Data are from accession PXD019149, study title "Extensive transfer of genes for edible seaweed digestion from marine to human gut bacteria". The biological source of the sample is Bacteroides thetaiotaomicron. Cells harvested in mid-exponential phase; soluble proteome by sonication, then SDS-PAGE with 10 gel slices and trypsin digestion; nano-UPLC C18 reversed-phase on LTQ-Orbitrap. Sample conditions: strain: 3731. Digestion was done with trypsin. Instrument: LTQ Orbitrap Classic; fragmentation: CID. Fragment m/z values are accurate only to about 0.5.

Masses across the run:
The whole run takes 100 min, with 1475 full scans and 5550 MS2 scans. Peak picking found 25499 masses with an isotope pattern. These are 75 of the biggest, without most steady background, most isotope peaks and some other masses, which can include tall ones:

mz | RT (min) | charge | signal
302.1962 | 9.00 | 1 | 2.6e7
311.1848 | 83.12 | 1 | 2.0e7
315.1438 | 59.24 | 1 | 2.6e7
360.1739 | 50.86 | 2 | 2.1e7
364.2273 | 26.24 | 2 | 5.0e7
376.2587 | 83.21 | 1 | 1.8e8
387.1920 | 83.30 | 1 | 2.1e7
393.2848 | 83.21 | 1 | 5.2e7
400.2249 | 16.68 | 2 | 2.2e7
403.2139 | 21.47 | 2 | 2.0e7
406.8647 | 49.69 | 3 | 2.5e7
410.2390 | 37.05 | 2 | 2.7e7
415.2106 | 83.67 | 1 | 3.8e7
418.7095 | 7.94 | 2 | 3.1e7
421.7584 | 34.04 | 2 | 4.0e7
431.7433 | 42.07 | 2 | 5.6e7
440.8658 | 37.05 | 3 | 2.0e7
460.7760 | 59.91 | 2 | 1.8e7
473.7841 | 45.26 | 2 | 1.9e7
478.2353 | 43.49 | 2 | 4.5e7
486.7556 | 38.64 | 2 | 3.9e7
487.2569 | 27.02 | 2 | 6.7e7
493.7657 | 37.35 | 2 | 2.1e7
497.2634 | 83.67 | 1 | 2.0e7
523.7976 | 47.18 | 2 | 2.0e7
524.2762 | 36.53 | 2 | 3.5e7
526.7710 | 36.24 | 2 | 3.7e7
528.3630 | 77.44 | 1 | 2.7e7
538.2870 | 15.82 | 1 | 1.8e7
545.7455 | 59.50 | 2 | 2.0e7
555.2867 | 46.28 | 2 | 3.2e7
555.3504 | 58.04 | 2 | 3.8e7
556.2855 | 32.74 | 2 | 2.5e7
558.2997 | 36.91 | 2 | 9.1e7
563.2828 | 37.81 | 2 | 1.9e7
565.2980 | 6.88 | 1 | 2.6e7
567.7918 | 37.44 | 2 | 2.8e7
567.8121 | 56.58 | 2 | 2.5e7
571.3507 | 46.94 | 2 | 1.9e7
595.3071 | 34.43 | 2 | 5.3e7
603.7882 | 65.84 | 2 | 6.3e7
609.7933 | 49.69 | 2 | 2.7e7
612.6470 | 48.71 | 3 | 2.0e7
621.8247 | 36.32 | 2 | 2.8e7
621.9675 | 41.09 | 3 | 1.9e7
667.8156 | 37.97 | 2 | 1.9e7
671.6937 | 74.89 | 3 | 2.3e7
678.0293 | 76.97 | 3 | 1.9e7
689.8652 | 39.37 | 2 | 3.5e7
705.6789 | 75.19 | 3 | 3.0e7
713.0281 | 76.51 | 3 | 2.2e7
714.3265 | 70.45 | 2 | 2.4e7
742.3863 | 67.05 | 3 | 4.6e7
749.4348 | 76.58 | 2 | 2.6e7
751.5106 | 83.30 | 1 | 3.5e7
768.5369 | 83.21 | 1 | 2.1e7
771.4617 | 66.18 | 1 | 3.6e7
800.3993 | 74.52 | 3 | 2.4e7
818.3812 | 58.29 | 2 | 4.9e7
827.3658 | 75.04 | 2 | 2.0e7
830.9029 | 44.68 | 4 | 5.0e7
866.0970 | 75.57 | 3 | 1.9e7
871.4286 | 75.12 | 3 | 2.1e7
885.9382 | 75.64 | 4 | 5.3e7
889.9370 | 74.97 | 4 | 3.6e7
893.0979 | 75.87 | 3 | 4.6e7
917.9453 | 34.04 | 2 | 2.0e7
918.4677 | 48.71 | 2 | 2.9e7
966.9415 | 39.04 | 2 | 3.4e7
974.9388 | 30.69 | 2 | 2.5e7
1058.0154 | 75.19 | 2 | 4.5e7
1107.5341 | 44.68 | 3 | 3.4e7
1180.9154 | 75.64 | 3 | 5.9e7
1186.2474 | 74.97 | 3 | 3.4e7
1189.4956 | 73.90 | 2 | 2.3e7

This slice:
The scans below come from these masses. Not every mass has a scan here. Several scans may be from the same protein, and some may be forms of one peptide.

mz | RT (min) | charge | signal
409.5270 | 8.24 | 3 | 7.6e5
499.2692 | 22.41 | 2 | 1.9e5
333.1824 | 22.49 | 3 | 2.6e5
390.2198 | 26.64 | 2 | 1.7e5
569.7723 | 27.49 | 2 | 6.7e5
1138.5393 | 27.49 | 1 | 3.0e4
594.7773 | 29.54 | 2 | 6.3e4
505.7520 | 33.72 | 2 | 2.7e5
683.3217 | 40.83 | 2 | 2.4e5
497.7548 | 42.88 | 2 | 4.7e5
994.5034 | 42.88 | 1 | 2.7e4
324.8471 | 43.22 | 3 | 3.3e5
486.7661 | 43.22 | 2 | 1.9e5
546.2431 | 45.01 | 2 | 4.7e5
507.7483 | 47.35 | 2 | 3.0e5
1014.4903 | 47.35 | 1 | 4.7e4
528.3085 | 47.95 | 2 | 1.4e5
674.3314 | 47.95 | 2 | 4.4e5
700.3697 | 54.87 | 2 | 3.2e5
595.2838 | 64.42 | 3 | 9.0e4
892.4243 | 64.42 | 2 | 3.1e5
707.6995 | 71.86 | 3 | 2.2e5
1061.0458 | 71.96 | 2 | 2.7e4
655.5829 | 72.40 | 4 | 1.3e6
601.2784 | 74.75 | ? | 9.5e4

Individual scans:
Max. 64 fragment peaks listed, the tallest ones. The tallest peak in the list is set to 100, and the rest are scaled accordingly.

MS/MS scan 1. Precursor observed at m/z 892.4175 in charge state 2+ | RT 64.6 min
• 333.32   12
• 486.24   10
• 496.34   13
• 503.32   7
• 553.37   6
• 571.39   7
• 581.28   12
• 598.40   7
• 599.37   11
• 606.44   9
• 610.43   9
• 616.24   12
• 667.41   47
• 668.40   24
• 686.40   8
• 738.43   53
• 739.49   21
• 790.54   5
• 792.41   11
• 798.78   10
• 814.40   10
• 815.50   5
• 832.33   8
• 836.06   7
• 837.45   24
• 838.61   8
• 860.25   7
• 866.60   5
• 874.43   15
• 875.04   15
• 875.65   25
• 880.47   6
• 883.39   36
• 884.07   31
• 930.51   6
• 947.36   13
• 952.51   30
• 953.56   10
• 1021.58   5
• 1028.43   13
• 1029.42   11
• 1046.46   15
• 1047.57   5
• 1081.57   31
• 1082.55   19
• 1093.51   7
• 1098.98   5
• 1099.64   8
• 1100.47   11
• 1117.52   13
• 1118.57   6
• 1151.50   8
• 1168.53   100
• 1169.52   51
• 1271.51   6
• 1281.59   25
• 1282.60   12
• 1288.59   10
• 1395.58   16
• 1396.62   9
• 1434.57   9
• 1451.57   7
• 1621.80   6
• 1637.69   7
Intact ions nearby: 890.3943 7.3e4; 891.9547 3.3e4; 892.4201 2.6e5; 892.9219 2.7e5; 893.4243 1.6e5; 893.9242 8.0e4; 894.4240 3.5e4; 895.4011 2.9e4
Rank 1: IGSMNLSEDVAGNYWK, 99%
Protein: SusC/RagA family TonB-linked outer membrane protein (BatF92_35430, A0A679HBT3)
Fragment annotation:
1168.53  y10
738.43  y6
1169.52  y10 13C
667.41  y5
883.39  prec-H2O++
1081.57  y9
952.51  y8
1281.59  y11
668.40  y5 13C
837.45  y7
739.49  y6 13C
1082.55  y9 13C
1395.58  y12
1046.46  b10
496.34  y3
947.36  b9
1117.52  b11
1028.43  b10-H2O
333.32  y2
1282.60  y11 13C
616.24  b6
599.37  b6-NH3
1100.47  b11-NH3
953.56  y8 13C
486.24  b5-NH3
1288.59  b13
814.40  b8-H2O
1396.62  y12 13C
610.43  y4
1434.57  b14-NH3
1151.50  y10-NH3
838.61  y7 13C
1099.64  b11-H2O
832.33  b8
686.40  b7-NH3
598.40  b6-H2O
503.32  b5
836.06  y15++
1451.57  b14
1637.69  b15
1271.51  b13-NH3
1118.57  b11 13C
930.51  b9-NH3
1047.57  b10 13C

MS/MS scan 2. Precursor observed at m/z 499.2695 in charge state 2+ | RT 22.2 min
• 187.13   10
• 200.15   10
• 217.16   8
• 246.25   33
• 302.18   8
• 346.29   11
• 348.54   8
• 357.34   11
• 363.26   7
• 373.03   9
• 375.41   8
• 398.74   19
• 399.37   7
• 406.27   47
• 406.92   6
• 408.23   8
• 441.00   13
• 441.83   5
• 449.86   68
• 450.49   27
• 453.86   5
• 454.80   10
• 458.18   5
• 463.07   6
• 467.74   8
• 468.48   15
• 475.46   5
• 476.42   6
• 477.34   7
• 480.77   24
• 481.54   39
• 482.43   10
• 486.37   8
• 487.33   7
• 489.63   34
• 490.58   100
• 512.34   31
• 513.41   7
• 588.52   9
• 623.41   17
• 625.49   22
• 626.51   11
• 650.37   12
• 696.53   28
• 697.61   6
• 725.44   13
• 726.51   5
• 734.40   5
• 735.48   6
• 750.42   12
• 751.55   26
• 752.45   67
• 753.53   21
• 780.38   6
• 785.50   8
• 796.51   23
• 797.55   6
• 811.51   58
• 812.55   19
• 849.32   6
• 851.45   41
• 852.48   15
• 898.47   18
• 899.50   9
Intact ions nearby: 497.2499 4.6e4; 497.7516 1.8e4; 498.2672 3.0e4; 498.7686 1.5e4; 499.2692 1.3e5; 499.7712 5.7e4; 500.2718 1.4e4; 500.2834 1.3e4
Rank 1: VSDALHEVK, 99%
Protein: L-selectin (DW011_09205, A0A139L0L3)
Fragment annotation:
490.58  prec-H2O++
449.86  y8++
752.45  b7
811.51  y7
406.27  y7++
851.45  b8
246.25  y2
512.34  y4
696.53  y6
625.49  y5
753.53  b7 13C
812.55  y7 13C
898.47  y8
623.41  b6
852.48  b8 13C
626.51  y5 13C
187.13  b2
899.50  y8 13C
302.18  b3
486.37  b5
375.41  y3
513.41  y4 13C
697.61  y6 13C
734.40  b7-H2O

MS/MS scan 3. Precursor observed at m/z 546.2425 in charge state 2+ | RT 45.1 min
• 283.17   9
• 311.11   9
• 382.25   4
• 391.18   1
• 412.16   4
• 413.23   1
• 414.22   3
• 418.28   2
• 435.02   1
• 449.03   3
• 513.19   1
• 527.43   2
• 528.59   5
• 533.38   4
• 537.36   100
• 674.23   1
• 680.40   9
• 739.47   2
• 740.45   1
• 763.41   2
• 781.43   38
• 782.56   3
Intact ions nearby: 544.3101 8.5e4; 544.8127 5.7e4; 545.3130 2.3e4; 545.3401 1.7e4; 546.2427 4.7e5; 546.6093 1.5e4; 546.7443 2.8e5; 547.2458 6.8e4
Rank 1: FYTFDNER, 99%
Protein: DUF4476 domain-containing protein (PO127_14580, A0AAP3SFC3)
Fragment annotation:
537.36  prec-H2O++
781.43  y6
283.17  a2
680.40  y5
311.11  b2
382.25  y6-H2O++
533.38  y4
412.16  b3
782.56  y6 13C
418.28  y3
763.41  y6-H2O
413.23  b3 13C

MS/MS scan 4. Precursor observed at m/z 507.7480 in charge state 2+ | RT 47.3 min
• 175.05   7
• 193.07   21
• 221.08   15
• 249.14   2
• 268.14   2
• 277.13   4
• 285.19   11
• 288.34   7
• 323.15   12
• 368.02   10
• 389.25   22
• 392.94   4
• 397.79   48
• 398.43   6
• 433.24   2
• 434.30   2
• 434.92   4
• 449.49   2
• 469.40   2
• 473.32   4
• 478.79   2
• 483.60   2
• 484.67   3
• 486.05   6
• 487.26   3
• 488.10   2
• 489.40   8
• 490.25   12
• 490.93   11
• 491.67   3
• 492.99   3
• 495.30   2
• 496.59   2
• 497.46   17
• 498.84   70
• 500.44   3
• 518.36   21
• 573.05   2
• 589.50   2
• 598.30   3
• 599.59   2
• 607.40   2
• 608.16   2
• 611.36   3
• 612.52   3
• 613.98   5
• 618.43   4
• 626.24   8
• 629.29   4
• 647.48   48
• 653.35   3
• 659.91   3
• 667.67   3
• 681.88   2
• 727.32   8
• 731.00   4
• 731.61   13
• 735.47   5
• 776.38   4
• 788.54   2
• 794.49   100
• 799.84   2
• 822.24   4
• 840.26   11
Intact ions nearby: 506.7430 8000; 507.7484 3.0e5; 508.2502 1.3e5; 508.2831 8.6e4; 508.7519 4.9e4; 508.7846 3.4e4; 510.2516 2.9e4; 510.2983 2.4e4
Rank 1: GYFEETLR, 99%
Protein: L-selectin (DW011_09205, A0A139L0L3)
Fragment annotation:
794.49  y6
498.84  prec-H2O++
397.79  y6++
647.48  y5
389.25  y3
518.36  y4
193.07  a2
497.46  b4
221.08  b2
840.26  b7
368.02  b3
727.32  b6
626.24  b5
175.05  y1
288.34  y2
776.38  y6-H2O
629.29  y5-H2O
608.16  b5-H2O

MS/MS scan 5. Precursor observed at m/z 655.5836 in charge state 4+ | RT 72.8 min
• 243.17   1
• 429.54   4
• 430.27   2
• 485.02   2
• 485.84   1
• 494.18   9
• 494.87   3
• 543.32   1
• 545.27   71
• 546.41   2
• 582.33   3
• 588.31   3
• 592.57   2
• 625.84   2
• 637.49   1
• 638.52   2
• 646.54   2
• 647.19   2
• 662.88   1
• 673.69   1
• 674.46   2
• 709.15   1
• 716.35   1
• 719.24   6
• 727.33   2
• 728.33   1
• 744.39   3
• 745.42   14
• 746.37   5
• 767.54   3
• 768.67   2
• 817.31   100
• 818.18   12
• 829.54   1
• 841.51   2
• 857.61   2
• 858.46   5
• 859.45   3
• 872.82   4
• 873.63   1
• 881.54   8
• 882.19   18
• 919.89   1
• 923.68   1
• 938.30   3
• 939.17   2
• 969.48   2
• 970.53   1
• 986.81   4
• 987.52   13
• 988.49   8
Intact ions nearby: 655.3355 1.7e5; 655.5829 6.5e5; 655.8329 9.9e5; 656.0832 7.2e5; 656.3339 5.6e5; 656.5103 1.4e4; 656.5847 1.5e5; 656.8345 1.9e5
Rank 1: not identified

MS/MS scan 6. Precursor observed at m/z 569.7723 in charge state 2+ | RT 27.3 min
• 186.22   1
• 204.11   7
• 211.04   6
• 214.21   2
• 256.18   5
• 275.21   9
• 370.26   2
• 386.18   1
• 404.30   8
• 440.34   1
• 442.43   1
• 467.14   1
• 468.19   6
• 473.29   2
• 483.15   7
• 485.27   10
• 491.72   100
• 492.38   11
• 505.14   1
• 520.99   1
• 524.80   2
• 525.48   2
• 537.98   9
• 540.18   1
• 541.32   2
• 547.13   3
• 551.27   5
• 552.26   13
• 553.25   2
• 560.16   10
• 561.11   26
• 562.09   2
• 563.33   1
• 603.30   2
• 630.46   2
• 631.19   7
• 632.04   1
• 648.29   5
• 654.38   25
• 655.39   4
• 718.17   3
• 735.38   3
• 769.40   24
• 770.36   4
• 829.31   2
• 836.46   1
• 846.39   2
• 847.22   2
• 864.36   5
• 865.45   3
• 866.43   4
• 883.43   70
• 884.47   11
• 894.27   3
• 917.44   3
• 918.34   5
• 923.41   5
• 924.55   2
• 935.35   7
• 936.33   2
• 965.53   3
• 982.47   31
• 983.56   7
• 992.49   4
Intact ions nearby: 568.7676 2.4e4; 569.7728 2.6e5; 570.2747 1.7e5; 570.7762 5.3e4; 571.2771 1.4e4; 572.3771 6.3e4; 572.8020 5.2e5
Rank 1: GVVNDYSEAGK, 99%
Protein: SusC/RagA family TonB-linked outer membrane protein (BatF92_35430, A0A679HBT3)
Fragment annotation:
491.72  y9++
883.43  y8
982.47  y9
561.11  prec-H2O++
654.38  y6
769.40  y7
884.47  y8 13C
485.27  b5
275.21  y3
404.30  y4
935.35  b9
204.11  y2
983.56  y9 13C
468.19  b5-NH3
648.29  b6
918.34  b9-NH3
864.36  b8
256.18  b3
866.43  y8-NH3
770.36  y7 13C
992.49  b10
655.39  y6 13C
965.53  y9-NH3
735.38  b7
917.44  b9-H2O
936.33  b9 13C
846.39  b8-H2O
370.26  b4

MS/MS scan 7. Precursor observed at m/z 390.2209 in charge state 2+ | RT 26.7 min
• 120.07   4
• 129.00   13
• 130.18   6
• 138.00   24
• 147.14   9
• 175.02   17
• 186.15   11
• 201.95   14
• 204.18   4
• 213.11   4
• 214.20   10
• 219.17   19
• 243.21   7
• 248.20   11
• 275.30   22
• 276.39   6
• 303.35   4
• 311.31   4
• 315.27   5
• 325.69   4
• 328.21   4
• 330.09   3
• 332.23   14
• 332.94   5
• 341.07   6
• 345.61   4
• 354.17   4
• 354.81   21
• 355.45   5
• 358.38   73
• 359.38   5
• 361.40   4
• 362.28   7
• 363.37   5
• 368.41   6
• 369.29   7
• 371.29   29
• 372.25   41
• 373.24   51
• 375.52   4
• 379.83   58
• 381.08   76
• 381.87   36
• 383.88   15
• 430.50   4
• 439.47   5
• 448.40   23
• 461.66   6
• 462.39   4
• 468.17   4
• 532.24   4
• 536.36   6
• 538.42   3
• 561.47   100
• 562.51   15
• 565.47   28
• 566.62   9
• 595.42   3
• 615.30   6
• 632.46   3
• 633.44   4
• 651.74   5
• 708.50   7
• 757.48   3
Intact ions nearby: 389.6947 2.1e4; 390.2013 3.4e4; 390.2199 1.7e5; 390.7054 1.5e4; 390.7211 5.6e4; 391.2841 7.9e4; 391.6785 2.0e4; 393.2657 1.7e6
Rank 1: AM(ox)LSLTK, 90%
Protein: GTP cyclohydrolase 1 (folE, Q8A0U0)
Fragment annotation:
561.47  y5
381.08  prec-H2O++
448.40  y4
354.81  y6++
219.17  b2
562.51  y5 13C
332.23  b3
248.20  y2
147.14  y1
708.50  y6
615.30  b6-H2O
361.40  y3
633.44  b6

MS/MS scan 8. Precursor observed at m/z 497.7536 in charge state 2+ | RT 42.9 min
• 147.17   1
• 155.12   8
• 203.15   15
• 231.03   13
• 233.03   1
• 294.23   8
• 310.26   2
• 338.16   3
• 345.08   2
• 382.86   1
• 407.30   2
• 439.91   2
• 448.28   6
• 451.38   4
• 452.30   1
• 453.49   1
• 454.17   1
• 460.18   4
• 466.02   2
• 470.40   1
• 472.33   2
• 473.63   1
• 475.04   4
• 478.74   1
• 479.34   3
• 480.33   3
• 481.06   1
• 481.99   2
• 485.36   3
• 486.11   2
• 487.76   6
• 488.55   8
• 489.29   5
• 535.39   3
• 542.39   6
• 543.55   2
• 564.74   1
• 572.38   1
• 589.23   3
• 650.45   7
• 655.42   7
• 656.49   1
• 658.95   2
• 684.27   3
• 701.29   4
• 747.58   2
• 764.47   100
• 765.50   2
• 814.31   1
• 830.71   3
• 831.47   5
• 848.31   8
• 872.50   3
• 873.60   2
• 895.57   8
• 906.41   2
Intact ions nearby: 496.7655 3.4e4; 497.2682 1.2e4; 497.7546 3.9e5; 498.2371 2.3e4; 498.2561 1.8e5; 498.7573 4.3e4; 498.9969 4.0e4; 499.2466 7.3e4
Rank 1: VMNDQLFK, 99%
Protein: DUF4476 domain-containing protein (PO127_14580, A0AAP3SFC3)
Fragment annotation:
764.47  y6
203.15  a2
231.03  b2
488.55  prec-H2O++
294.23  y2
895.57  y7
848.31  b7
650.45  y5
448.28  y7++
831.47  b7-NH3
460.18  b4
701.29  b6
684.27  b6-NH3
535.39  y4
765.50  y6 13C

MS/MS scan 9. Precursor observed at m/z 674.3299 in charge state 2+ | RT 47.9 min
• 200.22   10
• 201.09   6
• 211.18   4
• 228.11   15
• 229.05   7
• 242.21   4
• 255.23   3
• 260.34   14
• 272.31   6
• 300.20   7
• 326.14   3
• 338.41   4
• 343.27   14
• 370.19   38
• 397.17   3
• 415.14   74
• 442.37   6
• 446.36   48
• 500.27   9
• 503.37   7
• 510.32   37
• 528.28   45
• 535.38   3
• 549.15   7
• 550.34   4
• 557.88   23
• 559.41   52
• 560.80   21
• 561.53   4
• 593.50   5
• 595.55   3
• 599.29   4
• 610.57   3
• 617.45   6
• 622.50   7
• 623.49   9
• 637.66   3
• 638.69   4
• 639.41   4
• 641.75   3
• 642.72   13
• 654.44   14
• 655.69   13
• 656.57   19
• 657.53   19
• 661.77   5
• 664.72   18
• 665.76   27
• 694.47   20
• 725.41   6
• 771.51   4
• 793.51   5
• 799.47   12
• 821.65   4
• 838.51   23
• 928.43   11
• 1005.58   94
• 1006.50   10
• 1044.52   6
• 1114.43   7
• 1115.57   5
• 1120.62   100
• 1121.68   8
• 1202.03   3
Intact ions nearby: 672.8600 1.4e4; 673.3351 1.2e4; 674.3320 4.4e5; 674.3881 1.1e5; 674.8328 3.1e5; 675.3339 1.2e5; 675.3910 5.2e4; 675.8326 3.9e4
Rank 1: NIDPDVAIN(deam)GYR, 95%
Protein: SusC/RagA family TonB-linked outer membrane protein (BatF92_35430, A0A679HBT3)
Fragment annotation:
1120.62  y10
1005.58  y9
510.32  y4
838.51  b8
560.80  y10++
694.47  y6
228.11  b2
343.27  b3
654.44  b6
1006.50  y9 13C
200.22  a2
623.49  y5
1121.68  y10 13C
503.37  y9++
725.41  b7
617.45  y11++
793.51  y7
211.18  b2-NH3
338.41  y2
326.14  b3-NH3

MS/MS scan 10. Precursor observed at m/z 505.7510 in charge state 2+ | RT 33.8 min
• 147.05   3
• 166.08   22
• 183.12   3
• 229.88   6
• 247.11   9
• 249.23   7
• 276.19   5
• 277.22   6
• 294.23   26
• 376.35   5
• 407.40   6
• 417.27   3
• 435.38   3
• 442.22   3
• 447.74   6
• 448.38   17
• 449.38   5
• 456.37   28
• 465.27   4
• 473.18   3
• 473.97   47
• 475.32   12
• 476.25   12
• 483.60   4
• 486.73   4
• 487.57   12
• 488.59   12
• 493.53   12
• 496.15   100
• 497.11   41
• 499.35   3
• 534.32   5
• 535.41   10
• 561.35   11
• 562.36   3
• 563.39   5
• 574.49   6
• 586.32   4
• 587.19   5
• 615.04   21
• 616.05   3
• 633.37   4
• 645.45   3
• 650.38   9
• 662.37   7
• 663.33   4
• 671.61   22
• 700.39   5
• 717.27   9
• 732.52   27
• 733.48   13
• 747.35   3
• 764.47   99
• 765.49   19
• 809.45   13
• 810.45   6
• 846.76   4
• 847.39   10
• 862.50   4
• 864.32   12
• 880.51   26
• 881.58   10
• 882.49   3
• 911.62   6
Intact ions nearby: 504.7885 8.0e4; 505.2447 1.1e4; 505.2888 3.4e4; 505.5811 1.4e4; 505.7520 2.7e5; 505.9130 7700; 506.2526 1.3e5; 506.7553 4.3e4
Compared with scan 8, the neutral mass is about 15.99 Da heavier. The peaks in common include scan 8's y2, y4, y5 and y6. Shifted by that mass: that scan's b2 to 247.11, b4 to 476.25, b6 to 717.27, b7 to 864.32, y7 to 911.62.
Rank 1: VM(ox)NDQLFK, 99%
Protein: DUF4476 domain-containing protein (PO127_14580, A0AAP3SFC3)
Fragment annotation:
764.47  y6
456.37  y7++
294.23  y2
765.49  y6 13C
864.32  b7
476.25  b4
847.39  b7-NH3
535.41  y4
247.11  b2
717.27  b6
650.38  y5
277.22  y2-NH3
407.40  y3
911.62  y7
587.19  b5-NH3
700.39  b6-NH3
276.19  y2-H2O
633.37  y5-NH3
586.32  b5-H2O
147.05  y1
747.35  y6-NH3

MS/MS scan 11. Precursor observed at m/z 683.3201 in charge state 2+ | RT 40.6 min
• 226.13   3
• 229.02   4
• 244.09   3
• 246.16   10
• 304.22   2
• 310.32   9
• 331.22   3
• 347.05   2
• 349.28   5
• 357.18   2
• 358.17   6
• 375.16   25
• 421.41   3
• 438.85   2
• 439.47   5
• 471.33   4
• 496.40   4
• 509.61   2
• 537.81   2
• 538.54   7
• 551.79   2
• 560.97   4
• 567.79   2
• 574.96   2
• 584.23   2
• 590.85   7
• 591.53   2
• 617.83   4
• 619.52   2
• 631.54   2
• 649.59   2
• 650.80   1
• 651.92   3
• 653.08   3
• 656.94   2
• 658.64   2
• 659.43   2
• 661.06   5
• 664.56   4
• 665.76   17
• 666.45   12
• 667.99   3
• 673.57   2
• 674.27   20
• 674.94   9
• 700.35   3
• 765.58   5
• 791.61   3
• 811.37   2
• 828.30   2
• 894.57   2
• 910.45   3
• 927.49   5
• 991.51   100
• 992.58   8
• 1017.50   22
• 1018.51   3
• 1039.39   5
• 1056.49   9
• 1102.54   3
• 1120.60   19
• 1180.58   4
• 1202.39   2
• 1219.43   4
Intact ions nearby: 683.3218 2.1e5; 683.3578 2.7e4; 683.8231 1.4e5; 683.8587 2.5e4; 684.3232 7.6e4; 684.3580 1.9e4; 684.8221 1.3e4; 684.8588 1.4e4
Rank 1: MNEPEVQVEYK, 99%
Protein: L-selectin (DW011_09205, A0A139L0L3)
Fragment annotation:
991.51  y8
375.16  b3
674.27  prec-H2O++
1120.60  y9
666.45  y5
246.16  b2
310.32  y2
1056.49  b9
992.58  y8 13C
538.54  y4
358.17  b3-NH3
927.49  b8
765.58  y6
1039.39  b9-NH3
1219.43  b10
617.83  y10++
496.40  y8++
229.02  b2-NH3
560.97  y9++
700.35  b6
421.41  y3-H2O
910.45  b8-NH3
1102.54  y9-H2O
584.23  b5-NH3
357.18  b3-H2O

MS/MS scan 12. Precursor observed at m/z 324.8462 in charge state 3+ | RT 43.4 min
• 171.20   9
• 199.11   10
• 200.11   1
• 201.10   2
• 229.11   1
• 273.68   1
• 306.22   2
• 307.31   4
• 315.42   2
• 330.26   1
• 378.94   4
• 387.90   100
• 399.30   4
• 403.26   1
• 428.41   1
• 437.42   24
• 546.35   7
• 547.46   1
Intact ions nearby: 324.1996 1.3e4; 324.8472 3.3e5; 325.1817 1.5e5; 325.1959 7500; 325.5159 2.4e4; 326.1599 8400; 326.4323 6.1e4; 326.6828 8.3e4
Rank 1: VVDIFSHR, 99%
Protein: GTP cyclohydrolase 1 (folE, Q8A0U0)
Fragment annotation:
387.90  y6++
437.42  y7++
199.11  b2
171.20  a2
546.35  y4
399.30  y3
378.94  y6-H2O++
547.46  y4 13C

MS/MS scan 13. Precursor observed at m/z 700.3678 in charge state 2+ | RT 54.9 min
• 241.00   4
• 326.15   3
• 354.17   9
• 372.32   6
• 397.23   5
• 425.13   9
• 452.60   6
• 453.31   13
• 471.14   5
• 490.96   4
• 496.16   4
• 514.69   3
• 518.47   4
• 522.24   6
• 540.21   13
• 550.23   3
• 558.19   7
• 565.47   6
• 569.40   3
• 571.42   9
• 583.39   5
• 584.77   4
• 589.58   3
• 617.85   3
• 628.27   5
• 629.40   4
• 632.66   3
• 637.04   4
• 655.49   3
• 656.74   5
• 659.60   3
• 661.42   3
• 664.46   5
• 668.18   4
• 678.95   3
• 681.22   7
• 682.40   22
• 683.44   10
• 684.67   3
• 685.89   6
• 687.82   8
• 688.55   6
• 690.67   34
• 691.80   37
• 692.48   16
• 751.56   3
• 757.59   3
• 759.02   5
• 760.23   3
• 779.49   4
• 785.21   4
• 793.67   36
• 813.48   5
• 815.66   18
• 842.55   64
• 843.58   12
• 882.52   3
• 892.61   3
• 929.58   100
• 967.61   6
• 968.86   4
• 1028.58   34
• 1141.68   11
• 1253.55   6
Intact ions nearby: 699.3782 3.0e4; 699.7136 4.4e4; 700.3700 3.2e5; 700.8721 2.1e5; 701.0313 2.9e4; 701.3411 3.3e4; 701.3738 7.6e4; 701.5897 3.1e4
Rank 1: EEIVSPNLEELK, 99%
Protein: GTP cyclohydrolase 1 (folE, Q8A0U0)
Fragment annotation:
929.58  y8
842.55  y7
691.80  prec-H2O++
1028.58  y9
453.31  b4-H2O
540.21  b5-H2O
843.58  y7 13C
1141.68  y10
571.42  y10++
354.17  b3-H2O
558.19  b5
518.47  y4
655.49  b6
882.52  b8

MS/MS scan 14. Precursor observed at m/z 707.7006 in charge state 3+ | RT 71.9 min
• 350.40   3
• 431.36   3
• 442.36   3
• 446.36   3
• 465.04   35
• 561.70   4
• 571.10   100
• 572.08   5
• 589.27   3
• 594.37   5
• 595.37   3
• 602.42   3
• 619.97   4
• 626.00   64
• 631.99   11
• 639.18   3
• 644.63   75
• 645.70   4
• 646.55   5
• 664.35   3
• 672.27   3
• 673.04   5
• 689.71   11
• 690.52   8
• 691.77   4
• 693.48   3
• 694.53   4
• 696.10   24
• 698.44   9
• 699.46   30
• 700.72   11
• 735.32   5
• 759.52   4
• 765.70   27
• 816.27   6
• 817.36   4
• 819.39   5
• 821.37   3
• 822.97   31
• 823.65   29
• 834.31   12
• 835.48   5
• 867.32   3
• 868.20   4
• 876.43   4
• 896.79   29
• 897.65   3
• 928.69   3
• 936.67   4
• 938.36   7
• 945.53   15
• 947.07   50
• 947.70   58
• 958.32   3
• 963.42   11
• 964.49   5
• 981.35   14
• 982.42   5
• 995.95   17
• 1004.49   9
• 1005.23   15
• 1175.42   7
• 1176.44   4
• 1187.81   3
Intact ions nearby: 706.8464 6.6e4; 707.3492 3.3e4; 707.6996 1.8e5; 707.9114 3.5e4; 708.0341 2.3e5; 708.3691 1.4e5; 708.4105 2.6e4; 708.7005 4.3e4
Rank 1: IDTFDELFPDTKPSQVIR, 99%
Protein: Recombinase family protein (BatF92_11850, C6IQL0)
Fragment annotation:
571.10  y10++
644.63  y11++
947.07  y16++
465.04  y8++
822.97  y14++
699.46  y6
896.79  y15++
765.70  y13++
995.95  y17-NH3++ or y17-H2O++
981.35  b8
834.31  b7
700.72  y12++
631.99  y16+++
963.42  b8-H2O
1004.49  y17++
982.42  b8 13C
835.48  b7 13C
964.49  b8-H2O 13C
602.42  y5
928.69  y8

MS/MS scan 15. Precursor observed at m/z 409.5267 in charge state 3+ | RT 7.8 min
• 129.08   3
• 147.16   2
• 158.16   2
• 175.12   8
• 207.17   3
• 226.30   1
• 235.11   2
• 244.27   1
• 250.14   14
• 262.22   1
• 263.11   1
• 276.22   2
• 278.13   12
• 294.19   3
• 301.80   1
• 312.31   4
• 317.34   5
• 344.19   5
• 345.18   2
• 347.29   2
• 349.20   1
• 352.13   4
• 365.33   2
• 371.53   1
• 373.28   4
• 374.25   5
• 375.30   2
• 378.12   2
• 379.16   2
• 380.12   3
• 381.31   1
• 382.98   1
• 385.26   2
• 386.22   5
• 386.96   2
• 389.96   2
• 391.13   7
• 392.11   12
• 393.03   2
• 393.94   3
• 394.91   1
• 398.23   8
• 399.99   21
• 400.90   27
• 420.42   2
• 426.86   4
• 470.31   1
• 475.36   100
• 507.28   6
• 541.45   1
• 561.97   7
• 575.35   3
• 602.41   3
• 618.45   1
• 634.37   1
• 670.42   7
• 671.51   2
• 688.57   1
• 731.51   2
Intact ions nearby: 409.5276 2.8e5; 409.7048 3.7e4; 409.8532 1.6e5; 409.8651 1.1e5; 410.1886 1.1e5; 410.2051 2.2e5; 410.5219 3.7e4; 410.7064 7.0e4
Rank 1: not identified

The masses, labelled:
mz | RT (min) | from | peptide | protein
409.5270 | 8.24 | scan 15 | unknown | -
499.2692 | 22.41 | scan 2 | VSDALHEVK | L-selectin (A0A139L0L3)
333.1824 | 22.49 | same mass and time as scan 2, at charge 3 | VSDALHEVK | L-selectin (A0A139L0L3)
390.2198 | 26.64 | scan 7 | AM(ox)LSLTK | folE
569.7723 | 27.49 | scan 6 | GVVNDYSEAGK | SusC/RagA family TonB-linked outer membrane protein (A0A679HBT3)
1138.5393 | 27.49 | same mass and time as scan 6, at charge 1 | GVVNDYSEAGK | SusC/RagA family TonB-linked outer membrane protein (A0A679HBT3)
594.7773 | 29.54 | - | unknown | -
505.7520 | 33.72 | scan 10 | VM(ox)NDQLFK | DUF4476 domain-containing protein (A0AAP3SFC3)
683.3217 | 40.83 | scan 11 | MNEPEVQVEYK | L-selectin (A0A139L0L3)
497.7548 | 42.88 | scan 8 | VMNDQLFK | DUF4476 domain-containing protein (A0AAP3SFC3)
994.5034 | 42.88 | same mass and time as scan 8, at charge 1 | VMNDQLFK | DUF4476 domain-containing protein (A0AAP3SFC3)
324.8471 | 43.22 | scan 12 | VVDIFSHR | folE
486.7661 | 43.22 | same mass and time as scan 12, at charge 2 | VVDIFSHR | folE
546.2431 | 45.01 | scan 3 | FYTFDNER | DUF4476 domain-containing protein (A0AAP3SFC3)
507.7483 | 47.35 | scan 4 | GYFEETLR | L-selectin (A0A139L0L3)
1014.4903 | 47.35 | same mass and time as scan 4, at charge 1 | GYFEETLR | L-selectin (A0A139L0L3)
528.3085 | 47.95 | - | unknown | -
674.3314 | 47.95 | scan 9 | NIDPDVAIN(deam)GYR | SusC/RagA family TonB-linked outer membrane protein (A0A679HBT3)
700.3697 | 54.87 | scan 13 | EEIVSPNLEELK | folE
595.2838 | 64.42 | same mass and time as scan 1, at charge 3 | IGSMNLSEDVAGNYWK | SusC/RagA family TonB-linked outer membrane protein (A0A679HBT3)
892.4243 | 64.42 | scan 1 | IGSMNLSEDVAGNYWK | SusC/RagA family TonB-linked outer membrane protein (A0A679HBT3)
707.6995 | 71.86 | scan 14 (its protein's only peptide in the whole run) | IDTFDELFPDTKPSQVIR | Recombinase family protein (C6IQL0) (rests on one peptide)
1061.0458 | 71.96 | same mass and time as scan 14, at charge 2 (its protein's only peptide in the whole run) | IDTFDELFPDTKPSQVIR | Recombinase family protein (C6IQL0) (rests on one peptide)
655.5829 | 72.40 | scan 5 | unknown | -
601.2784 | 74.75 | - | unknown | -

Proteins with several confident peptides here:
- Scans 1, 6 and 9: 3 peptides of SusC/RagA family TonB-linked outer membrane protein (BatF92_35430, A0A679HBT3). These scans cover residues 853-863, 915-930 and 1002-1013 of its 1031 residues.
- Scans 2, 4 and 11: 3 peptides of L-selectin (DW011_09205, A0A139L0L3). These scans cover residues 30-37, 148-156 and 165-175 of its 194 residues.
- Scans 3, 8 and 10: 2 peptides of DUF4476 domain-containing protein (PO127_14580, A0AAP3SFC3). These scans cover residues 130-137 and 176-183 of its 226 residues.
- Scans 7, 12 and 13: 3 peptides of GTP cyclohydrolase 1 (folE, Q8A0U0). These scans cover residues 5-16, 45-51 and 115-122 of its 196 residues.